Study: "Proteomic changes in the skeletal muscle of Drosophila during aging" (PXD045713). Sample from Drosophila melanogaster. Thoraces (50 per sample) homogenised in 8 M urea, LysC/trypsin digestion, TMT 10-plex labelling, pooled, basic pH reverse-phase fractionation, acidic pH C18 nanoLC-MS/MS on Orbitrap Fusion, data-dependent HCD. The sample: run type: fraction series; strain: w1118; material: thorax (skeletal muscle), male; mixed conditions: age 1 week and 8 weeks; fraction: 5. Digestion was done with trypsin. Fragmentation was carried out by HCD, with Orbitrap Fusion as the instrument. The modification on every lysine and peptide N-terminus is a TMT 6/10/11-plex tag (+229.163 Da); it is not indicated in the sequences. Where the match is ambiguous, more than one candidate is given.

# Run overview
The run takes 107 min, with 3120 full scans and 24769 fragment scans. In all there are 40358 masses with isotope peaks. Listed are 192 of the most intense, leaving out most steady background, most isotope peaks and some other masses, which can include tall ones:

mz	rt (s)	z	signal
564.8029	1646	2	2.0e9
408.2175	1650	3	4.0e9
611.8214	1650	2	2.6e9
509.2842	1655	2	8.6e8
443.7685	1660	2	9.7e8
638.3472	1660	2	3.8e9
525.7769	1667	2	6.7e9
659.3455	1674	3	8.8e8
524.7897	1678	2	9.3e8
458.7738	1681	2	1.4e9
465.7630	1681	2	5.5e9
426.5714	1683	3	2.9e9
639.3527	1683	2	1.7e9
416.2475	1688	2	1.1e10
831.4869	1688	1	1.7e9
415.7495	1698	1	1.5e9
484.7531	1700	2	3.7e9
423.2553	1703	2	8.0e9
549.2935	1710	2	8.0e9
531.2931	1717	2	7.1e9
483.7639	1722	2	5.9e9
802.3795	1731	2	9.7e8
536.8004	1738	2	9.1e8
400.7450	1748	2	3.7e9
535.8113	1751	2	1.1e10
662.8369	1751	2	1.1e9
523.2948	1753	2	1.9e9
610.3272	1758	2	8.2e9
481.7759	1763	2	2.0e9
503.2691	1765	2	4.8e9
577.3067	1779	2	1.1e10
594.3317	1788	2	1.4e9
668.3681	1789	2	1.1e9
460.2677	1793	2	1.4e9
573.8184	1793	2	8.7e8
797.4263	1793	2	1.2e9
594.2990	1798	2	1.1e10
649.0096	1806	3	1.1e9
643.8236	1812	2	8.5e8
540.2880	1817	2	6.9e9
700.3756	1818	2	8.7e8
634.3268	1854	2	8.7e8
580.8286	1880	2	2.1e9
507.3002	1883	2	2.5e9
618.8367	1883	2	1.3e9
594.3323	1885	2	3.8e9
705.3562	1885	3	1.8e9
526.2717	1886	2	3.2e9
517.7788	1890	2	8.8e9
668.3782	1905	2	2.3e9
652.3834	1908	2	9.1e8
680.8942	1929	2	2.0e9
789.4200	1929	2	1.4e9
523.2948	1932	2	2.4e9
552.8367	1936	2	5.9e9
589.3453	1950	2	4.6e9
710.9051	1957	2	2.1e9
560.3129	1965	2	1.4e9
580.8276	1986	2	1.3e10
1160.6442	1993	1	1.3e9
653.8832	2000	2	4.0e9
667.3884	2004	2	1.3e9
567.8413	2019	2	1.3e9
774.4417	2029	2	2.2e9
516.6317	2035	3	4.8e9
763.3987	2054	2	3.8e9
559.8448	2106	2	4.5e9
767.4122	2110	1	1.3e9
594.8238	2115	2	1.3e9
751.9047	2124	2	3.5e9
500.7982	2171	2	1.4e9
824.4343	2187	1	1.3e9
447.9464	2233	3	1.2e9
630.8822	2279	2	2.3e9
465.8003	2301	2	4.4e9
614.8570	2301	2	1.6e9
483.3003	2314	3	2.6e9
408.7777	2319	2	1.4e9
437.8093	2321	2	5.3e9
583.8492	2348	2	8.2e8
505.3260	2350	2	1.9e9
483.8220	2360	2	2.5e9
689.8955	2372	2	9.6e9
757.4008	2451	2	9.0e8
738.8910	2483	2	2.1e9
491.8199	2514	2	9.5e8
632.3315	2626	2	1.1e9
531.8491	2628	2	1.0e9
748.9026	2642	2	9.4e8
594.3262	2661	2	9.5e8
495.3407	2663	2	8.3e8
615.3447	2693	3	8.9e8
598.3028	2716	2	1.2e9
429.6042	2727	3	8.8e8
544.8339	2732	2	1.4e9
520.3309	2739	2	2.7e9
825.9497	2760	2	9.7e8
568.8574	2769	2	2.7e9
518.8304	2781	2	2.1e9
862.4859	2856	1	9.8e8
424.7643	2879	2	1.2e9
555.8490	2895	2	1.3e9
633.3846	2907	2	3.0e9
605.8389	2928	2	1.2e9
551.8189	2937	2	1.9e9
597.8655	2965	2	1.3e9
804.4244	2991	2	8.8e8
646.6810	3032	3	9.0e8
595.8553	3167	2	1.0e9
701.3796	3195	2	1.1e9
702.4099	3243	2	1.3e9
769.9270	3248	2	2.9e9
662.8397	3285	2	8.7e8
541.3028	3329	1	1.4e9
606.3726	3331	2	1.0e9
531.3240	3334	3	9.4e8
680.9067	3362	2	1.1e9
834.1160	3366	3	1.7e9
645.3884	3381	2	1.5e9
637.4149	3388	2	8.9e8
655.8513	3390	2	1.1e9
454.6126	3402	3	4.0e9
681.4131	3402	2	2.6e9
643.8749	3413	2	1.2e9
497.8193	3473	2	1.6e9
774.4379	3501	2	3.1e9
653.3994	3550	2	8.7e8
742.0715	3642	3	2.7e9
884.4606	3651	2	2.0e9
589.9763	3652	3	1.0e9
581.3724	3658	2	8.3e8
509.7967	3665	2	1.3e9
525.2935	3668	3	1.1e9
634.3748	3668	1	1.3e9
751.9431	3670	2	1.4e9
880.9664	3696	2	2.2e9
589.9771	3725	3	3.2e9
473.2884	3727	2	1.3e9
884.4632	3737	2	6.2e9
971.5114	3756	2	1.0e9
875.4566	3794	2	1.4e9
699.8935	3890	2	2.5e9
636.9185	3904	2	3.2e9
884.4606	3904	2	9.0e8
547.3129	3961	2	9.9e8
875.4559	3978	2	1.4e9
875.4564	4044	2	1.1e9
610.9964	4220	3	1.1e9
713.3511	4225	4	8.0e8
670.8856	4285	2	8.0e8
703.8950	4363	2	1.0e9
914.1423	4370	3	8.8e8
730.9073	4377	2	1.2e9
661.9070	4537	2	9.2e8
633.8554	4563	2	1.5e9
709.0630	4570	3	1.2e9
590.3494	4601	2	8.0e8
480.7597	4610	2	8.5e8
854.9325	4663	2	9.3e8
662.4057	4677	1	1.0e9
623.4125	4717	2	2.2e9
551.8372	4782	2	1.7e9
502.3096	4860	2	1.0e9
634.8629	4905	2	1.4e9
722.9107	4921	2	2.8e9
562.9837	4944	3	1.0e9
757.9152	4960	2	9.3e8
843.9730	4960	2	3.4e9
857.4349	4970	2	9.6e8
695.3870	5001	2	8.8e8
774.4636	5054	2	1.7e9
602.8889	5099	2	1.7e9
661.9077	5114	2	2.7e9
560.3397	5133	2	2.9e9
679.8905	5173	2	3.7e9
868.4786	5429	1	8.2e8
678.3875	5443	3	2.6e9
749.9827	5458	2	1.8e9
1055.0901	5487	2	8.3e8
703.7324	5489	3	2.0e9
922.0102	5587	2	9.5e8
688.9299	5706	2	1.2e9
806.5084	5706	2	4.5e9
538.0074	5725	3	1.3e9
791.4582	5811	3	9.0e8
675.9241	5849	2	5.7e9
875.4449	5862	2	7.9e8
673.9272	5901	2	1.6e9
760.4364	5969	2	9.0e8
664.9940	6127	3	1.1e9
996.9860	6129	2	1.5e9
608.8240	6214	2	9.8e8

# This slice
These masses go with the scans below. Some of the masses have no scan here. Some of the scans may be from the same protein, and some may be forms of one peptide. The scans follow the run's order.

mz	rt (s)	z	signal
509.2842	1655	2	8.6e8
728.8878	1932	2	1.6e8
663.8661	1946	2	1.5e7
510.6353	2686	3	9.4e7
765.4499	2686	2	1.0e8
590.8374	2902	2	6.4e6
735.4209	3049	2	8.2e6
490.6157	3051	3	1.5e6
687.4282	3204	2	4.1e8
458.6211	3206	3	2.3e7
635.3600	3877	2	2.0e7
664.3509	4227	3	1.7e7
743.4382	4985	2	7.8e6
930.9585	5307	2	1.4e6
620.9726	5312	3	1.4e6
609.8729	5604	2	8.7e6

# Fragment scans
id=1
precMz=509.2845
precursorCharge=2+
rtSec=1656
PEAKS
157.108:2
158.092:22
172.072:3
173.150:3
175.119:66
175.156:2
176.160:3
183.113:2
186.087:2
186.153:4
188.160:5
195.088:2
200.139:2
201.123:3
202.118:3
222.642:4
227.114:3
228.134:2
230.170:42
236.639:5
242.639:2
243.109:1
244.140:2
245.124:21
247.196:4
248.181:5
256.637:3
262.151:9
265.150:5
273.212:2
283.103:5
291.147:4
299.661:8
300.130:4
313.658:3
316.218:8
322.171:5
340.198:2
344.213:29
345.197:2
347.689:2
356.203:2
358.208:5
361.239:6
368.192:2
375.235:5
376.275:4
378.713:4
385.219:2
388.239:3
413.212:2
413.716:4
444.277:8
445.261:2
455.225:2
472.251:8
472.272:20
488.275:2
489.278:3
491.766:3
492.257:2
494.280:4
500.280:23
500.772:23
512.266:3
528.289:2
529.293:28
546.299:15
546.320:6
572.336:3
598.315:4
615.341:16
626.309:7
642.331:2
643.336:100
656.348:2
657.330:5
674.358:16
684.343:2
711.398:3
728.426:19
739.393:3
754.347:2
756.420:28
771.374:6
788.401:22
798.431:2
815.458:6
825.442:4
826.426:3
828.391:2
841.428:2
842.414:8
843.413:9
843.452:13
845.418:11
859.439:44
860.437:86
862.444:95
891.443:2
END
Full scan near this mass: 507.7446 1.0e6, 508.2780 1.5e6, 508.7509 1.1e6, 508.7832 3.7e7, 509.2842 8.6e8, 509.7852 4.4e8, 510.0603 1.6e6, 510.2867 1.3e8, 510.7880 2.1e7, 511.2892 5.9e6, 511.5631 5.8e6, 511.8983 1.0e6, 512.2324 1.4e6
Ion assignments: {"175.119": "y1", "262.151": "y2", "375.235": "y3", "489.278": "y4", "546.299": "y5", "674.358": "y6", "344.213": "b1", "472.272": "b2", "529.293": "b3", "643.336": "b4", "756.420": "b5", "843.452": "b6", "157.108": "y1-18", "158.092": "y1-17", "244.140": "y2-18", "245.124": "y2-17", "358.208": "y3-17", "472.251": "y4-17", "528.289": "y5-18", "656.348": "y6-18", "657.330": "y6-17", "512.266": "b3-17", "626.309": "b4-17", "739.393": "b5-17", "825.442": "b6-18", "826.426": "b6-17", "316.218": "a1", "444.277": "a2", "615.341": "a4", "728.426": "a5", "815.458": "a6", "500.280": "parent-18(2+)", "500.772": "parent-17(2+)", "172.072": "int(GN)", "183.113": "int(LS-18)", "186.087": "int(QG)", "200.139": "int(NL-28)", "201.123": "int(LS)", "228.134": "int(NL)", "300.130": "int(QGN)", "413.212": "int(QGNL)", "230.170": "whole tag"}
Peptide matches:
* NQGNLSR 95%
Protein: acylphosphatase (BcDNA:RH62365, Q9VMR9)

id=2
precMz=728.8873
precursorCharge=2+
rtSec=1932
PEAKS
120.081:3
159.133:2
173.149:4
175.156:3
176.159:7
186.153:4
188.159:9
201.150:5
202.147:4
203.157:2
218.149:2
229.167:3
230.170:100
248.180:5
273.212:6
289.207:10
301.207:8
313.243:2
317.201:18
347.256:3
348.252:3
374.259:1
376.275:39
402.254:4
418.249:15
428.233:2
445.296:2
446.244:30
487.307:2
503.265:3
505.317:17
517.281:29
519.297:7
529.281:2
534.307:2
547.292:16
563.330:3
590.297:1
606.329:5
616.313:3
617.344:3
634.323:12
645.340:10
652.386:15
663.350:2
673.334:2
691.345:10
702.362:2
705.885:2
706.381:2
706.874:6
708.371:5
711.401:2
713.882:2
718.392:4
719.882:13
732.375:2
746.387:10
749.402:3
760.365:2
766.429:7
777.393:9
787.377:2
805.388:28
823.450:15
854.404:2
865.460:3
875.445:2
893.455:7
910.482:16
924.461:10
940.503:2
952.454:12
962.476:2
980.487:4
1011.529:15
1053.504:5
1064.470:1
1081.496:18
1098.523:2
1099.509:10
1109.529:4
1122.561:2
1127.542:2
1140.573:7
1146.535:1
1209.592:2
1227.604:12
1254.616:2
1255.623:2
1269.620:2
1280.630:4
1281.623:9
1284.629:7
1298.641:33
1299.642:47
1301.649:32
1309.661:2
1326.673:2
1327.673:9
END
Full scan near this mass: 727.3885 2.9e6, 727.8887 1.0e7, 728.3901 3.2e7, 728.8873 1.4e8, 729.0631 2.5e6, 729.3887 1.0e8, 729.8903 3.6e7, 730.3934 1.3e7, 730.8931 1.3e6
Ion assignments: {"376.275": "y1", "505.317": "y2", "652.386": "y3", "766.429": "y4", "823.450": "y5", "910.482": "y6", "1011.529": "y7", "1140.573": "y8", "317.201": "b1", "446.244": "b2", "547.292": "b3", "634.323": "b4", "691.345": "b5", "805.388": "b6", "952.454": "b7", "1081.496": "b8", "487.307": "y2-18", "749.402": "y4-17", "893.455": "y6-17", "1122.561": "y8-18", "428.233": "b2-18", "529.281": "b3-18", "616.313": "b4-18", "673.334": "b5-18", "787.377": "b6-18", "1064.470": "b8-17", "289.207": "a1", "418.249": "a2", "519.297": "a3", "606.329": "a4", "663.350": "a5", "777.393": "a6", "924.461": "a7", "1053.504": "a8", "719.882": "parent-18(2+)", "120.081": "imm. F", "230.170": "whole tag"}
Peptide matches:
* SETSGNFEK 99%
Protein: Annexin B11 (AnxB11, Q9VXG4)

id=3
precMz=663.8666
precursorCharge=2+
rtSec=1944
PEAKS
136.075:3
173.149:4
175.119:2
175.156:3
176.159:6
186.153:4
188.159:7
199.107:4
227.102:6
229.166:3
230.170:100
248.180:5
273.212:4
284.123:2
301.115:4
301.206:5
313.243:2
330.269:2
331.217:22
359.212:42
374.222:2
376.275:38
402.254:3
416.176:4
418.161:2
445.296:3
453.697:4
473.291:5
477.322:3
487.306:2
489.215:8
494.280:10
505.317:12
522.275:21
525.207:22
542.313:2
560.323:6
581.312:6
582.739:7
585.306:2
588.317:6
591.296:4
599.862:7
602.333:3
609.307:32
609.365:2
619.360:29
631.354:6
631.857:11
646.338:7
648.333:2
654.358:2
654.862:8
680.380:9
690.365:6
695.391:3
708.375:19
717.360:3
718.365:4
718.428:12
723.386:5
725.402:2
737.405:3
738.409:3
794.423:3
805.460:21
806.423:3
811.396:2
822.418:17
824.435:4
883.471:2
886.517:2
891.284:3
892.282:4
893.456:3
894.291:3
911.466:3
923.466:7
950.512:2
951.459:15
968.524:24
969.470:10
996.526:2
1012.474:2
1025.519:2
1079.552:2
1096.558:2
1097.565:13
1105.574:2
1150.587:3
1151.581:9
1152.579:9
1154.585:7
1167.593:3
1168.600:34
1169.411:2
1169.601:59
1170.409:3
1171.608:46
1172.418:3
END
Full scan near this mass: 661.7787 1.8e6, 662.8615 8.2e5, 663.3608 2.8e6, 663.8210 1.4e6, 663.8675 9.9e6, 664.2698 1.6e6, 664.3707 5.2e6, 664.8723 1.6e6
Ion assignments: {"376.275": "y1", "505.317": "y2", "619.360": "y3", "718.428": "y4", "805.460": "y5", "968.524": "y6", "359.212": "b1", "522.275": "b2", "609.307": "b3", "708.375": "b4", "822.418": "b5", "951.459": "b6", "487.306": "y2-18", "602.333": "y3-17", "950.512": "y6-18", "591.296": "b3-18", "690.365": "b4-18", "331.217": "a1", "494.280": "a2", "581.312": "a3", "680.380": "a4", "794.423": "a5", "654.862": "parent-18(2+)", "136.075": "imm. Y", "230.170": "whole tag"}
Peptide matches:
* EYSVNEK 99%
Protein: RabX6, isoform B (RabX6, M9PE35)
Probable co-eluting peptide: ATADEMTK/2 at m/z 662.86, with b2 402.254, b3 473.291, y2 477.322, b4 588.317, b5 717.360, y4 737.405, y6 923.466

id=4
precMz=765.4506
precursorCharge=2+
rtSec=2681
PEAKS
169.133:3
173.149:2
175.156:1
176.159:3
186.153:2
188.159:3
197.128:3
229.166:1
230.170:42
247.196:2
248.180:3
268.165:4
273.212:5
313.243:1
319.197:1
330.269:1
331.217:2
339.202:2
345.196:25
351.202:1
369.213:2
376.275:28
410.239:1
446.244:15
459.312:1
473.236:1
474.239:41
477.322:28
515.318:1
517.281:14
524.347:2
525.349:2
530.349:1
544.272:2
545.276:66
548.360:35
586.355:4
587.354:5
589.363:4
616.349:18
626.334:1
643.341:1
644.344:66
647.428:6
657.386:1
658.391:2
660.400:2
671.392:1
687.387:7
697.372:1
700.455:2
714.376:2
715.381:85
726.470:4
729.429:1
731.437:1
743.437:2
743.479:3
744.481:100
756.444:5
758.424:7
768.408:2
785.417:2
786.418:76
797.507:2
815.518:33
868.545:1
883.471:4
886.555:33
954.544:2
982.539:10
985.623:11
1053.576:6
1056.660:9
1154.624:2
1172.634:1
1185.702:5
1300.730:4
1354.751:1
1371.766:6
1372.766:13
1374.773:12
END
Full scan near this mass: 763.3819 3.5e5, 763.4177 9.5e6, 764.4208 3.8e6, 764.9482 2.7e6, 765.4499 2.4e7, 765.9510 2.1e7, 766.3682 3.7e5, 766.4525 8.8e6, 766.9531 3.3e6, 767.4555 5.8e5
Ion assignments: {"376.275": "y1", "477.322": "y2", "548.360": "y3", "647.428": "y4", "744.481": "y5", "815.518": "y6", "886.555": "y7", "985.623": "y8", "1056.660": "y9", "1185.702": "y10", "345.196": "b1", "474.239": "b2", "545.276": "b3", "644.344": "b4", "715.381": "b5", "786.418": "b6", "883.471": "b7", "982.539": "b8", "1053.576": "b9", "1154.624": "b10", "459.312": "y2-18", "530.349": "y3-18", "726.470": "y5-18", "797.507": "y6-18", "868.545": "y7-18", "626.334": "b4-18", "697.372": "b5-18", "768.408": "b6-18", "446.244": "a2", "517.281": "a3", "616.349": "a4", "687.387": "a5", "758.424": "a6", "954.544": "a8", "756.444": "parent-18(2+)", "169.133": "int(PV-28)", "197.128": "int(PV)", "268.165": "int(APV)", "339.202": "int(VAAP)", "369.213": "int(PVAT)", "230.170": "whole tag"}
Peptide matches:
* DEAVAAPVATK 99%
Protein: Failed axon connections (fax, Q95RI5)

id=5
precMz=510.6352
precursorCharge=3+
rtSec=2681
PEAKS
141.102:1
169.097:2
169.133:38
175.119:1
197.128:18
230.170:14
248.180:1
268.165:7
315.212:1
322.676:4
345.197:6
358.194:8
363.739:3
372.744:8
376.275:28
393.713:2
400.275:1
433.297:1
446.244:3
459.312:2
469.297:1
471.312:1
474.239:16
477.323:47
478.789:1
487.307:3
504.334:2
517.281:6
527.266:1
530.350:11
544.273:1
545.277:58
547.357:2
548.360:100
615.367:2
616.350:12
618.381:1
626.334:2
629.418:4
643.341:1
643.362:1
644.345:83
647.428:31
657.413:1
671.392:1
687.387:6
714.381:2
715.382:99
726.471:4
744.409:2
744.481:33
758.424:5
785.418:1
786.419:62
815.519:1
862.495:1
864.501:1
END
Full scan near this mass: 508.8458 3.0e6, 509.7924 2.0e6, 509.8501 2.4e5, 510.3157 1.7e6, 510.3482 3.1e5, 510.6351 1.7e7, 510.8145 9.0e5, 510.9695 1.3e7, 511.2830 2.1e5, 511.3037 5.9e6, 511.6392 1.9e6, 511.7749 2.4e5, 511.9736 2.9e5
Same neutral mass as scan 4, at another charge and at about the same time. Shared peaks include scan 4's b5, b6, y1, y2, y3, y4, y5 and y6.
Ion assignments: {"376.275": "y1", "477.323": "y2", "548.360": "y3", "647.428": "y4", "744.481": "y5", "372.744": "y5(2+)", "815.519": "y6", "345.197": "b1", "474.239": "b2", "545.277": "b3", "644.345": "b4", "715.382": "b5", "786.419": "b6", "459.312": "y2-18", "530.350": "y3-18", "629.418": "y4-18", "315.212": "y4-18(2+)", "726.471": "y5-18", "363.739": "y5-18(2+)", "527.266": "b3-18", "626.334": "b4-18", "446.244": "a2", "517.281": "a3", "616.350": "a4", "687.387": "a5", "758.424": "a6", "141.102": "int(AP-28)", "169.097": "int(AP)", "169.133": "int(PV-28)", "197.128": "int(PV)", "268.165": "int(APV)", "230.170": "whole tag"}
Peptide matches:
* DEAVAAPVATK 99%
Protein: Failed axon connections (fax, Q95RI5)

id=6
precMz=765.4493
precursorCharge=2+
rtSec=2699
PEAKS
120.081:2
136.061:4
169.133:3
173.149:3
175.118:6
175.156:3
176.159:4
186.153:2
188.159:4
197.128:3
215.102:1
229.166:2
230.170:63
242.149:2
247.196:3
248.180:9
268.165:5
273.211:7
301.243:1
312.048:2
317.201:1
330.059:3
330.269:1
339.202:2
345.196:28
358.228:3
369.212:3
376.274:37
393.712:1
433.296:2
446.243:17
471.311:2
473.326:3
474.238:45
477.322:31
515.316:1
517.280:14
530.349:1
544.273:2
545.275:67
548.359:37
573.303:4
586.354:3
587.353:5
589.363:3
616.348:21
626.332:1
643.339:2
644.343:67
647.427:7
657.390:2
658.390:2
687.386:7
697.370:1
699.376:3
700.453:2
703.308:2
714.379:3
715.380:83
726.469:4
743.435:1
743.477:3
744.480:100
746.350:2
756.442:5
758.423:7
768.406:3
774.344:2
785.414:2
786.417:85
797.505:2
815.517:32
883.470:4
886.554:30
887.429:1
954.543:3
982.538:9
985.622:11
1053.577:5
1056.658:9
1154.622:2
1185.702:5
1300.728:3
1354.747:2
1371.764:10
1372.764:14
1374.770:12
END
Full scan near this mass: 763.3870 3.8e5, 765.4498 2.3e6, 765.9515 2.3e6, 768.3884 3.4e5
The same neutral mass as scan 5, in a different charge state and at about the same time. The peaks in common include scan 5's b5, b6, y1, y2, y3, y4, y5 and y6.
Ion assignments: {"376.274": "y1", "477.322": "y2", "548.359": "y3", "647.427": "y4", "744.480": "y5", "815.517": "y6", "886.554": "y7", "985.622": "y8", "1056.658": "y9", "1185.702": "y10", "345.196": "b1", "474.238": "b2", "545.275": "b3", "644.343": "b4", "715.380": "b5", "786.417": "b6", "883.470": "b7", "982.538": "b8", "1053.577": "b9", "1154.622": "b10", "530.349": "y3-18", "726.469": "y5-18", "797.505": "y6-18", "626.332": "b4-18", "697.370": "b5-18", "768.406": "b6-18", "317.201": "a1", "446.243": "a2", "517.280": "a3", "616.348": "a4", "687.386": "a5", "758.423": "a6", "954.543": "a8", "756.442": "parent-18(2+)", "169.133": "int(PV-28)", "197.128": "int(PV)", "242.149": "int(AVA)", "268.165": "int(APV)", "339.202": "int(VAAP)", "369.212": "int(PVAT)", "230.170": "whole tag"}
Peptide matches:
* DEAVAAPVATK 99%
Protein: Failed axon connections (fax, Q95RI5)

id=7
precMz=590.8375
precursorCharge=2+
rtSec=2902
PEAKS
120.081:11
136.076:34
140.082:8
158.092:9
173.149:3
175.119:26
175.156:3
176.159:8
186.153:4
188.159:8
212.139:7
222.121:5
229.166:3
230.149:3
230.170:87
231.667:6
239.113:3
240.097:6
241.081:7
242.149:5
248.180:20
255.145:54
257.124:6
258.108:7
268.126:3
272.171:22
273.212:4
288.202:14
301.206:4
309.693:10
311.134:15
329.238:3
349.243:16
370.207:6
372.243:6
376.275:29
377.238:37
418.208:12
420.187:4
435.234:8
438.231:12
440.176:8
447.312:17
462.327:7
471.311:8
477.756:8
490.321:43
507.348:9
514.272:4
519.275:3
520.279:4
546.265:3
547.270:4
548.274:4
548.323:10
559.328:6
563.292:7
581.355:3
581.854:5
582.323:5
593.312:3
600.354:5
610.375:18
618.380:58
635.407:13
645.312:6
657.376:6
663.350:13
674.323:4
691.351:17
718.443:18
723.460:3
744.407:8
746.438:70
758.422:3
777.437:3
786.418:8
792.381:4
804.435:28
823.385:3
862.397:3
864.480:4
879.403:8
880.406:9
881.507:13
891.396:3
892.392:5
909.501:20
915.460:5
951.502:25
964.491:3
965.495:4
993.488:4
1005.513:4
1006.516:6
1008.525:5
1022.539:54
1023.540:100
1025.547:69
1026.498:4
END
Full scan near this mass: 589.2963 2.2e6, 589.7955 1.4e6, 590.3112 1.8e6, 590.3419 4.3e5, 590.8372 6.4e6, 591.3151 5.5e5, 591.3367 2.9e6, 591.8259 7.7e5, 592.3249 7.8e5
Ion assignments: {"175.119": "y1", "272.171": "y2", "435.234": "y3", "563.292": "y4", "691.351": "y5", "804.435": "y6", "377.238": "b1", "490.321": "b2", "618.380": "b3", "746.438": "b4", "909.501": "b5", "158.092": "y1-17", "255.145": "y2-17", "418.208": "y3-17", "546.265": "y4-17", "674.323": "y5-17", "349.243": "a1", "462.327": "a2", "718.443": "a4", "881.507": "a5", "582.323": "parent-17(2+)", "370.207": "int(IQQ)", "420.187": "int(QQY)", "120.081": "imm. F", "136.076": "imm. Y", "230.170": "whole tag"}
Peptide matches:
* FIQQYPR 99%
Protein: Conserved oligomeric Golgi complex subunit 7 (Cog7, Q9VAD6)

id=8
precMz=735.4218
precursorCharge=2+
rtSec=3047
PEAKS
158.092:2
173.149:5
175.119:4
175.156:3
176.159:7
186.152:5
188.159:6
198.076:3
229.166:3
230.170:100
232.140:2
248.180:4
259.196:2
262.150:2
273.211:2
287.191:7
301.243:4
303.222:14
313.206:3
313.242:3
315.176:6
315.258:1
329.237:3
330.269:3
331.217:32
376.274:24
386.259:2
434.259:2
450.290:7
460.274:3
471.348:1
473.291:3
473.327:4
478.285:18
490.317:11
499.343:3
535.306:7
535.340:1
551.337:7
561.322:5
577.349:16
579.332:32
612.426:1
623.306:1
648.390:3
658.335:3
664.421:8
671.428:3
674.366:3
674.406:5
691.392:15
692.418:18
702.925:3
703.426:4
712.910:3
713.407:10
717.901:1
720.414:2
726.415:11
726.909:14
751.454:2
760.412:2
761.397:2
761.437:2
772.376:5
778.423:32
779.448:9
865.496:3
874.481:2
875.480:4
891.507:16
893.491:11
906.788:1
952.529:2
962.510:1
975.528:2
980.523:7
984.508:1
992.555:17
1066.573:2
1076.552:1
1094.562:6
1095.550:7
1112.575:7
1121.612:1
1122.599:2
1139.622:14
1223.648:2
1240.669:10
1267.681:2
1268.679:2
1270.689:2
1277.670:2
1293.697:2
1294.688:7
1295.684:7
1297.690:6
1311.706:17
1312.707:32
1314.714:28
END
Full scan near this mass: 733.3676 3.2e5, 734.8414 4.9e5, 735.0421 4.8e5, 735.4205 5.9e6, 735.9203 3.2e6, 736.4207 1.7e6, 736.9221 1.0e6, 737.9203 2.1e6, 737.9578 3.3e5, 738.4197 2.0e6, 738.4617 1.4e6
Ion assignments: {"376.274": "y1", "490.317": "y2", "577.349": "y3", "691.392": "y4", "778.423": "y5", "891.507": "y6", "992.555": "y7", "1139.622": "y8", "331.217": "b1", "478.285": "b2", "579.332": "b3", "692.418": "b4", "779.448": "b5", "893.491": "b6", "980.523": "b7", "1094.562": "b8", "473.291": "y2-17", "674.366": "y4-17", "760.412": "y5-18", "761.397": "y5-17", "874.481": "y6-17", "975.528": "y7-17", "1121.612": "y8-18", "1122.599": "y8-17", "460.274": "b2-18", "561.322": "b3-18", "674.406": "b4-18", "761.437": "b5-18", "875.480": "b6-18", "962.510": "b7-18", "1076.552": "b8-18", "303.222": "a1", "450.290": "a2", "551.337": "a3", "664.421": "a4", "751.454": "a5", "865.496": "a6", "952.529": "a7", "1066.573": "a8", "726.415": "parent-18(2+)", "726.909": "parent-17(2+)", "230.170": "whole tag"}
Peptide matches:
* TFTLSNSNK 99%
Protein: chitinase (Cht5, Q9VFR3)

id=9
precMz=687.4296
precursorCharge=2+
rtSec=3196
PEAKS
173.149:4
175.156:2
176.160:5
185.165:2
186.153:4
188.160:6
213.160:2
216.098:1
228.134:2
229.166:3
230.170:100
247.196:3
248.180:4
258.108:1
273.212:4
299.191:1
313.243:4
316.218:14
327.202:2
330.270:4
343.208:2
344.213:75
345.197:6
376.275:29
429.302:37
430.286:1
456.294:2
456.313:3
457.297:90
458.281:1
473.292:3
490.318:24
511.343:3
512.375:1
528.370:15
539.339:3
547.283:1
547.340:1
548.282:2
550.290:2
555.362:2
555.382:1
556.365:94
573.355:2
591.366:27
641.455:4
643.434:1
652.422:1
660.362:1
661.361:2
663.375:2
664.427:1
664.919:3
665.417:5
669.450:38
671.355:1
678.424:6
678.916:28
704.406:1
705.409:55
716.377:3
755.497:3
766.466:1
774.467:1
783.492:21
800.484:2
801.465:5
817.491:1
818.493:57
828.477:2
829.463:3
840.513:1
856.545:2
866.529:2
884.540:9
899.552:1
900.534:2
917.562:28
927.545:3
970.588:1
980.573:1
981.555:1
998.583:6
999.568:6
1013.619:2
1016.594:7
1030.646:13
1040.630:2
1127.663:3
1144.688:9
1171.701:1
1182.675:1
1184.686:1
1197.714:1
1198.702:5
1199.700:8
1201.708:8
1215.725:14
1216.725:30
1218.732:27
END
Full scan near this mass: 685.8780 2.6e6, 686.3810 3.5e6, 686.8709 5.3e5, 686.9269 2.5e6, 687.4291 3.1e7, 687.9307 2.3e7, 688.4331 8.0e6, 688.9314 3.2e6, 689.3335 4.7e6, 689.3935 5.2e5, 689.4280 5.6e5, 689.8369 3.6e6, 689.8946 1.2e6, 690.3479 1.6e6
Ion assignments: {"376.275": "y1", "490.318": "y2", "591.366": "y3", "705.409": "y4", "818.493": "y5", "917.562": "y6", "1030.646": "y7", "344.213": "b1", "457.297": "b2", "556.365": "b3", "669.450": "b4", "783.492": "b5", "884.540": "b6", "998.583": "b7", "473.292": "y2-17", "573.355": "y3-18", "800.484": "y5-18", "801.465": "y5-17", "899.552": "y6-18", "900.534": "y6-17", "1013.619": "y7-17", "539.339": "b3-17", "652.422": "b4-17", "766.466": "b5-17", "866.529": "b6-18", "980.573": "b7-18", "981.555": "b7-17", "316.218": "a1", "429.302": "a2", "528.370": "a3", "641.455": "a4", "755.497": "a5", "856.545": "a6", "970.588": "a7", "678.424": "parent-18(2+)", "678.916": "parent-17(2+)", "185.165": "int(LV-28)", "213.160": "int(LV)", "216.098": "int(NT)", "228.134": "int(IN)", "327.202": "int(VIN)", "230.170": "whole tag"}
Peptide matches:
* NLVINTNK 99%
Protein: Papilin (Ppn, Q868Z9)

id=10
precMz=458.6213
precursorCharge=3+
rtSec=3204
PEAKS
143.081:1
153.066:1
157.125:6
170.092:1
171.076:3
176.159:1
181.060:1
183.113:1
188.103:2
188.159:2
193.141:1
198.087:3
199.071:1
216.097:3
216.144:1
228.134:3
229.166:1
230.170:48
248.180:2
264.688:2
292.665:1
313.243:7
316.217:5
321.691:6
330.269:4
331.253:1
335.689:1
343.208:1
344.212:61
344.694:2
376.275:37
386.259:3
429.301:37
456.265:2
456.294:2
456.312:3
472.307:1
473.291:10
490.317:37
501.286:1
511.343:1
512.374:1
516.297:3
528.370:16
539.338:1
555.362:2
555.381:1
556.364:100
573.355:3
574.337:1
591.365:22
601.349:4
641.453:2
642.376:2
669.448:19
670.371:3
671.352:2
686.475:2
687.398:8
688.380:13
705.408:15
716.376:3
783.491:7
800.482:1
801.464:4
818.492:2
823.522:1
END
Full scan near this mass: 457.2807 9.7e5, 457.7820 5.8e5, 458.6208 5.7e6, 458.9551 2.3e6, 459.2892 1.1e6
Same neutral mass as scan 9, at another charge and at about the same time. Shared peaks include that scan's b3, b4, b5, y1, y2, y3, y4 and y5.
Ion assignments: {"376.275": "y1", "490.317": "y2", "591.365": "y3", "705.408": "y4", "818.492": "y5", "344.212": "b1", "556.364": "b3", "669.448": "b4", "783.491": "b5", "472.307": "y2-18", "473.291": "y2-17", "573.355": "y3-18", "574.337": "y3-17", "687.398": "y4-18", "688.380": "y4-17", "344.694": "y4-17(2+)", "800.482": "y5-18", "801.464": "y5-17", "539.338": "b3-17", "316.217": "a1", "429.301": "a2", "528.370": "a3", "641.453": "a4", "188.103": "int(NT-28)", "198.087": "int(NT-18)", "216.097": "int(NT)", "228.134": "int(IN)", "230.170": "whole tag"}
Peptide matches:
* NLVINTNK 99%
Protein: Papilin (Ppn, Q868Z9)

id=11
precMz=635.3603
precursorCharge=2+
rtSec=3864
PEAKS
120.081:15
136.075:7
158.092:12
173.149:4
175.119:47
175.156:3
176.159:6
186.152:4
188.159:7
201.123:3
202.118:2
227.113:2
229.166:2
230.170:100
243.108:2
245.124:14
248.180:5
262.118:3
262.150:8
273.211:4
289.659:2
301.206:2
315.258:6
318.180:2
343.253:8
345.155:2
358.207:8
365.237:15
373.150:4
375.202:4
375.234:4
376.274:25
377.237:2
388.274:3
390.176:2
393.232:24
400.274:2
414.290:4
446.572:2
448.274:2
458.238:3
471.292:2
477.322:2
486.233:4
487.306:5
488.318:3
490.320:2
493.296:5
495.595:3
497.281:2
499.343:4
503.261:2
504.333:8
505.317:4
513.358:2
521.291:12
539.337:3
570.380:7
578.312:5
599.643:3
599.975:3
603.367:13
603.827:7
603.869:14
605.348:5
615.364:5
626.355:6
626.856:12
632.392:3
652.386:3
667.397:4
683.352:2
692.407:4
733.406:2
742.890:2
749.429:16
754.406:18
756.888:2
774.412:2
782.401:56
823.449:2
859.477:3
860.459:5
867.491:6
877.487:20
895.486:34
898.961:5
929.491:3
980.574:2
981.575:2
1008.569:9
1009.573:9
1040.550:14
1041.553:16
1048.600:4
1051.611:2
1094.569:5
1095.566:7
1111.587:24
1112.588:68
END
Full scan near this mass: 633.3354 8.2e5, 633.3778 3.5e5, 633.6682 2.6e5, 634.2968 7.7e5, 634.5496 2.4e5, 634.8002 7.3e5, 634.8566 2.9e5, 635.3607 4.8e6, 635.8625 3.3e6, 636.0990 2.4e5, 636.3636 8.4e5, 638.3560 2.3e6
Ion assignments: {"175.119": "y1", "262.150": "y2", "375.234": "y3", "488.318": "y4", "692.407": "y6", "749.429": "y7", "877.487": "y8", "393.232": "b1", "521.291": "b2", "578.312": "b3", "782.401": "b5", "895.486": "b6", "1008.569": "b7", "158.092": "y1-17", "245.124": "y2-17", "358.207": "y3-17", "471.292": "y4-17", "859.477": "y8-18", "860.459": "y8-17", "365.237": "a1", "493.296": "a2", "754.406": "a5", "867.491": "a6", "980.574": "a7", "626.355": "parent-18(2+)", "243.108": "int(QGG)", "262.118": "int(GGF)", "318.180": "int(GFL)", "375.202": "int(GGFL)", "390.176": "int(QGGF)", "120.081": "imm. F", "136.075": "imm. Y", "230.170": "whole tag", "981.575": "a7+i", "1009.573": "b7+i"}
Peptide matches:
* YQGGFLLSR 99%
Protein: Puromycin-sensitive aminopeptidase (Psa-RC, E8NH92)

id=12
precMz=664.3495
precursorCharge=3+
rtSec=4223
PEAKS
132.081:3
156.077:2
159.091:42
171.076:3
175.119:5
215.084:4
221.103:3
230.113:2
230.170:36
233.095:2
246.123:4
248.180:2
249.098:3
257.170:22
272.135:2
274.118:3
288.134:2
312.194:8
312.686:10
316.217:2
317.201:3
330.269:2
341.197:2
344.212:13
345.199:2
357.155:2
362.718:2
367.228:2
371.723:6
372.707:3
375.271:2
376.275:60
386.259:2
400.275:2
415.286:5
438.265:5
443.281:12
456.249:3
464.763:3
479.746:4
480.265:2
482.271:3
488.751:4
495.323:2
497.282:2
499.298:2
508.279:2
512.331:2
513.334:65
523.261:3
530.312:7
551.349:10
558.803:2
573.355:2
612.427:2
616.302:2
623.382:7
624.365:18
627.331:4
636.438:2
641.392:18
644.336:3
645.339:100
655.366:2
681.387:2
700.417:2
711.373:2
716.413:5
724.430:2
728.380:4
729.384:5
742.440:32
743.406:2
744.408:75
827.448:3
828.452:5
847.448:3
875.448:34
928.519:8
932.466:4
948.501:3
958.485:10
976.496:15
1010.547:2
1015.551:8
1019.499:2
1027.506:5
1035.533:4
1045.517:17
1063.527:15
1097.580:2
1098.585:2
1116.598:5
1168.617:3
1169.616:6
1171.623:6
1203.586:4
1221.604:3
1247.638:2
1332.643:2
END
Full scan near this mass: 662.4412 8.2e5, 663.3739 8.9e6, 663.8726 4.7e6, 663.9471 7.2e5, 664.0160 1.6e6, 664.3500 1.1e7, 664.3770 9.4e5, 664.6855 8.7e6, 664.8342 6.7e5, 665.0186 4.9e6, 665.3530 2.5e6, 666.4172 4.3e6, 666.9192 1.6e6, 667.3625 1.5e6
Ion assignments: {"376.275": "y1", "513.334": "y2", "257.170": "y2(2+)", "641.392": "y3", "742.440": "y4", "371.723": "y4(2+)", "928.519": "y5", "464.763": "y5(2+)", "1015.551": "y6", "508.279": "y6(2+)", "1116.598": "y7", "558.803": "y7(2+)", "1247.638": "y8", "344.212": "b1", "443.281": "b2", "530.312": "b3", "645.339": "b4", "744.408": "b5", "875.448": "b6", "976.496": "b7", "1063.527": "b8", "495.323": "y2-18", "623.382": "y3-18", "624.365": "y3-17", "312.686": "y3-17(2+)", "724.430": "y4-18", "362.718": "y4-18(2+)", "456.249": "y5-17(2+)", "1098.585": "y7-18", "627.331": "b4-18", "958.485": "b7-18", "1045.517": "b8-18", "1332.643": "b10-18", "316.217": "a1", "415.286": "a2", "716.413": "a5", "847.448": "a6", "948.501": "a7", "1035.533": "a8", "215.084": "int(MT-18)", "230.113": "int(TQ)", "233.095": "int(MT)", "246.123": "int(SW-28)", "274.118": "int(SW)", "288.134": "int(WT)", "159.091": "imm. W", "230.170": "whole tag"}
Peptide matches:
* NVSDVMTSWTQHK 99%
Protein: Puromycin-sensitive aminopeptidase (Psa-RC, E8NH92)

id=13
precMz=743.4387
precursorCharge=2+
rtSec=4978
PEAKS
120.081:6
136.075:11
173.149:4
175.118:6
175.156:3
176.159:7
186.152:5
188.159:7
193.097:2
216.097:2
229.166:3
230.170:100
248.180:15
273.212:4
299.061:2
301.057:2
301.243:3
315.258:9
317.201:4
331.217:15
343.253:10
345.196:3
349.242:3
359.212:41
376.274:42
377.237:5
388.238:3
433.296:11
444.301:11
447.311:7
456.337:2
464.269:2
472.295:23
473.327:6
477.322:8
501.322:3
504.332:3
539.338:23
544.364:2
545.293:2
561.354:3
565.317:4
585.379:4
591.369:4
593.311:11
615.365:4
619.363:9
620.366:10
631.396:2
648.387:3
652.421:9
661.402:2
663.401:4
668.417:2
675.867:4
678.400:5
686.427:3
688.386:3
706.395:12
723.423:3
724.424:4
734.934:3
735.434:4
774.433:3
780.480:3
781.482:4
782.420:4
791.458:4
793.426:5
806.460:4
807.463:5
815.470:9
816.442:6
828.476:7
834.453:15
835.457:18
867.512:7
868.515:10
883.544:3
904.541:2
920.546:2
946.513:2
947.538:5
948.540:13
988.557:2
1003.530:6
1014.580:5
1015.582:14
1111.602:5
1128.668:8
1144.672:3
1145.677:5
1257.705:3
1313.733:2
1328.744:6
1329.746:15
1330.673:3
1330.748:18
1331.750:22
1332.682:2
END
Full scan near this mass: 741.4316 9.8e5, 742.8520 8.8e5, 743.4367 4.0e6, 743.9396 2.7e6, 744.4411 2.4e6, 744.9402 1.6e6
Ion assignments: {"376.274": "y1", "539.338": "y2", "652.421": "y3", "780.480": "y4", "867.512": "y5", "1014.580": "y6", "359.212": "b1", "472.295": "b2", "619.363": "b3", "706.395": "b4", "834.453": "b5", "947.538": "b6", "688.386": "b4-18", "816.442": "b5-18", "331.217": "a1", "444.301": "a2", "591.369": "a3", "678.400": "a4", "806.460": "a5", "120.081": "imm. F", "136.075": "imm. Y", "230.170": "whole tag"}
Peptide matches:
* EIFSQIYK 99%
Protein: Pseudouridylate synthase 1 homolog (CG4159-RB, H1UUC7)

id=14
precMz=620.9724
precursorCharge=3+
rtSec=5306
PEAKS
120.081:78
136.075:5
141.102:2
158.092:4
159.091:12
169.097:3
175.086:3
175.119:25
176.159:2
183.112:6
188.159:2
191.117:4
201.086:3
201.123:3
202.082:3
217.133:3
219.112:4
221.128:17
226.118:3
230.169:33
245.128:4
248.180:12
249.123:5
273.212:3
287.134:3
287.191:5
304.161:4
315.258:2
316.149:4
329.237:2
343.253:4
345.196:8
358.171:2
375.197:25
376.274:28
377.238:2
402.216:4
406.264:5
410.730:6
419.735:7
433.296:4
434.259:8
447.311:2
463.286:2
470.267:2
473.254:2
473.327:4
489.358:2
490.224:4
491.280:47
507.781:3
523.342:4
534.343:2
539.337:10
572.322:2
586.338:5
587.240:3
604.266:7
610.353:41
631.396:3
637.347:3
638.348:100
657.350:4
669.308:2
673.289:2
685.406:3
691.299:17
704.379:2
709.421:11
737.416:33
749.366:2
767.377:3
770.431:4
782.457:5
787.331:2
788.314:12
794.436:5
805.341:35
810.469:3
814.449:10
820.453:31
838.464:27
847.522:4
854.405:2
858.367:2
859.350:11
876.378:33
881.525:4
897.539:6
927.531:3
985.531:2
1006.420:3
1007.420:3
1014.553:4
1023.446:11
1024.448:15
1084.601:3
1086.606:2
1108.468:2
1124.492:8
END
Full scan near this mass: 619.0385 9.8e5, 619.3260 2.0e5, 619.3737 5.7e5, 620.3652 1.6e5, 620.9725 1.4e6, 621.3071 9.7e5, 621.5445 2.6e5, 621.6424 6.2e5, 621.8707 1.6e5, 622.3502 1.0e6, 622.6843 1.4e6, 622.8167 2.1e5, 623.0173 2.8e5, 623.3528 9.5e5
Ion assignments: {"175.119": "y1", "304.161": "y2", "375.197": "y3", "490.224": "y4", "604.266": "y5", "691.299": "y6", "805.341": "y7", "876.378": "y8", "1023.446": "y9", "1124.492": "y10", "287.191": "b1", "434.259": "b2", "491.280": "b3", "638.348": "b4", "737.416": "b5", "838.464": "b6", "985.531": "b7", "158.092": "y1-17", "287.134": "y2-17", "358.171": "y3-17", "587.240": "y5-17", "673.289": "y6-18", "787.331": "y7-18", "788.314": "y7-17", "858.367": "y8-18", "859.350": "y8-17", "1006.420": "y9-17", "820.453": "b6-18", "406.264": "a2", "463.286": "a3", "610.353": "a4", "709.421": "a5", "810.469": "a6", "183.112": "int(VT-18)", "191.117": "int(FA-28)", "201.086": "int(AE)", "201.123": "int(VT)", "202.082": "int(NS)", "219.112": "int(FA)", "221.128": "int(TF-28)", "249.123": "int(TF)", "120.081": "imm. F", "230.169": "whole tag", "1007.420": "y9-17+i"}
Peptide matches:
* GFGFVTFANSNDAER 99%
Protein: RNA-binding Fox protein 1, isoform H (Rbfox1, M9NFQ7)

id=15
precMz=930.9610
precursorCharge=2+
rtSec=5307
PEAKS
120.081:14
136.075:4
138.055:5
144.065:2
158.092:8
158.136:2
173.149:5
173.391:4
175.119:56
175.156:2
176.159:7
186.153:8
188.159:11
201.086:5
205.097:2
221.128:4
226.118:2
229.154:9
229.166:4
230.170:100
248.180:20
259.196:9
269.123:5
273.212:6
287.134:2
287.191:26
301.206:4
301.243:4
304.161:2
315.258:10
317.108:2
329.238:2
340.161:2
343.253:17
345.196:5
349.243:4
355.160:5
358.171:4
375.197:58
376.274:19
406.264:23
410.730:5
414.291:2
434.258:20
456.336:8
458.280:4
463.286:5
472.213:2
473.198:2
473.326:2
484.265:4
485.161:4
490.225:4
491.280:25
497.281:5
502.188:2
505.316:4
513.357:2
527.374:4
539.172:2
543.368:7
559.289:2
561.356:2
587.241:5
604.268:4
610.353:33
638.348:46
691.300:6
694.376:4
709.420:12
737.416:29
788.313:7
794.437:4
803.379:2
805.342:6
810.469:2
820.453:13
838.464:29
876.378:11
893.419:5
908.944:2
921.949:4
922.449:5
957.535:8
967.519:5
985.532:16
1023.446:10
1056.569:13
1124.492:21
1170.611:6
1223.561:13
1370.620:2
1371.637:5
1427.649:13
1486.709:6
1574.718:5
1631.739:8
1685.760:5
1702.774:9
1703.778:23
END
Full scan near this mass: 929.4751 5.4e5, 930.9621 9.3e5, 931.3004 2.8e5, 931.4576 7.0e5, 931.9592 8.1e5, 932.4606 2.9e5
Same neutral mass as scan 14, in a different charge state and at about the same time. Shared peaks include scan 14's y3, y4, y5, y6, y7, y8, y9 and y10.
Ion assignments: {"175.119": "y1", "304.161": "y2", "375.197": "y3", "490.225": "y4", "604.268": "y5", "691.300": "y6", "805.342": "y7", "876.378": "y8", "1023.446": "y9", "1124.492": "y10", "1223.561": "y11", "1370.620": "y12", "1427.649": "y13", "1574.718": "y14", "287.191": "b1", "434.258": "b2", "491.280": "b3", "638.348": "b4", "737.416": "b5", "838.464": "b6", "985.532": "b7", "1056.569": "b8", "1170.611": "b9", "1486.709": "b12", "158.092": "y1-17", "287.134": "y2-17", "358.171": "y3-17", "472.213": "y4-18", "473.198": "y4-17", "587.241": "y5-17", "788.313": "y7-17", "820.453": "b6-18", "967.519": "b7-18", "259.196": "a1", "406.264": "a2", "463.286": "a3", "610.353": "a4", "709.420": "a5", "810.469": "a6", "957.535": "a7", "921.949": "parent-18(2+)", "922.449": "parent-17(2+)", "201.086": "int(AE)", "205.097": "int(FG)", "317.108": "int(SND)", "120.081": "imm. F", "230.170": "whole tag"}
Peptide matches:
* GFGFVTFANSNDAER 90%
Protein: RNA-binding Fox protein 1, isoform H (Rbfox1, M9NFQ7)

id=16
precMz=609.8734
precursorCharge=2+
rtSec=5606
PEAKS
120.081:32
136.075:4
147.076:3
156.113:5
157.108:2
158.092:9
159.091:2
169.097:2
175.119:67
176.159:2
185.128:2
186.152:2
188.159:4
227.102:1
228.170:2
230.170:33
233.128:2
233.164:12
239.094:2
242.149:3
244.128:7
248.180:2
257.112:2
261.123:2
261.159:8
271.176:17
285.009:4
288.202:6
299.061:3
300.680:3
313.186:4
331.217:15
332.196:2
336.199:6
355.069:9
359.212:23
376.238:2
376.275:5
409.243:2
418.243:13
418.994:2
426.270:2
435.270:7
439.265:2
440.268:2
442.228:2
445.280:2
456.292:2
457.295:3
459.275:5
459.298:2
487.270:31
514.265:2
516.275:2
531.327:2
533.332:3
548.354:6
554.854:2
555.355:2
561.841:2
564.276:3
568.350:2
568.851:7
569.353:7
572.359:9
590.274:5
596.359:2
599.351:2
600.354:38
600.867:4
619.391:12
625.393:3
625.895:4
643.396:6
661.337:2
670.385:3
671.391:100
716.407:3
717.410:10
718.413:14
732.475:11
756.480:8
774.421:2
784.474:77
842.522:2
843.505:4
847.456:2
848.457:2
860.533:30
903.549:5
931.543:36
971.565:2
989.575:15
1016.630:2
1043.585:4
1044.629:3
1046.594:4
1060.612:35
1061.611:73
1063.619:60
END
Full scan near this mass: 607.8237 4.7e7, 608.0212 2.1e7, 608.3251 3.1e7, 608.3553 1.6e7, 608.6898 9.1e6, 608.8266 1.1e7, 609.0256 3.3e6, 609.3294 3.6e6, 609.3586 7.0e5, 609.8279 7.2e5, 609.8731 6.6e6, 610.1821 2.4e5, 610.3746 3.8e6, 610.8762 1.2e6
Ion assignments: {"175.119": "y1", "288.202": "y2", "435.270": "y3", "548.354": "y4", "619.391": "y5", "732.475": "y6", "860.533": "y7", "359.212": "b1", "487.270": "b2", "600.354": "b3", "671.391": "b4", "784.474": "b5", "931.543": "b6", "1044.629": "b7", "157.108": "y1-18", "158.092": "y1-17", "271.176": "y2-17", "418.243": "y3-17", "531.327": "y4-17", "843.505": "y7-17", "331.217": "a1", "459.275": "a2", "572.359": "a3", "643.396": "a4", "756.480": "a5", "903.549": "a6", "1016.630": "a7", "600.867": "parent-18(2+)", "185.128": "int(LA)", "233.164": "int(IF-28)", "242.149": "int(QL)", "261.159": "int(IF)", "313.186": "int(QLA)", "332.196": "int(AIF)", "426.270": "int(QLAI)", "445.280": "int(LAIF)", "120.081": "imm. F", "230.170": "whole tag"}
Peptide matches:
* EQLAIFLR 99%
Protein: Puromycin-sensitive aminopeptidase (Psa-RC, E8NH92)

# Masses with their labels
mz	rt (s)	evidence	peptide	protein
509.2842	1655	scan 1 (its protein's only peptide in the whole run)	NQGNLSR	acylphosphatase (Q9VMR9) (rests on one peptide)
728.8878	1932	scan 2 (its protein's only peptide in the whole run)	SETSGNFEK	AnxB11 (rests on one peptide)
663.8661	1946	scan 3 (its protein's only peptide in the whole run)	EYSVNEK	RabX6 (rests on one peptide)
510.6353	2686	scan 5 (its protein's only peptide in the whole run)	DEAVAAPVATK	fax (rests on one peptide)
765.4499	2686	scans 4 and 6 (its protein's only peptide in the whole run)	DEAVAAPVATK	fax (rests on one peptide)
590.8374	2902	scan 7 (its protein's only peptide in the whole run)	FIQQYPR	Cog7 (rests on one peptide)
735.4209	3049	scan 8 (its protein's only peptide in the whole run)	TFTLSNSNK	Cht5 (rests on one peptide)
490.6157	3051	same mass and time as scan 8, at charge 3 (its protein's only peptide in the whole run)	TFTLSNSNK	Cht5 (rests on one peptide)
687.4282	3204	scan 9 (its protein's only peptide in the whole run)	NLVINTNK	Ppn (rests on one peptide)
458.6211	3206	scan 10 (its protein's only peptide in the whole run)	NLVINTNK	Ppn (rests on one peptide)
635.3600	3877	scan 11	YQGGFLLSR	Psa-RC
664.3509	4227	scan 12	NVSDVMTSWTQHK	Psa-RC
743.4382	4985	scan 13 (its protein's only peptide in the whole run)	EIFSQIYK	Pseudouridylate synthase 1 homolog (H1UUC7) (rests on one peptide)
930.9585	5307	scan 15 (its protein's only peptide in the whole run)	GFGFVTFANSNDAER	Rbfox1 (rests on one peptide)
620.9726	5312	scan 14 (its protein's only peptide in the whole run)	GFGFVTFANSNDAER	Rbfox1 (rests on one peptide)
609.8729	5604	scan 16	EQLAIFLR	Psa-RC

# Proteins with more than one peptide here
- Scans 11, 12 and 16: 3 peptides of Puromycin-sensitive aminopeptidase (Psa-RC, E8NH92). These scans cover residues 652-664, 1004-1012 and 1065-1072 of its 1075 residues.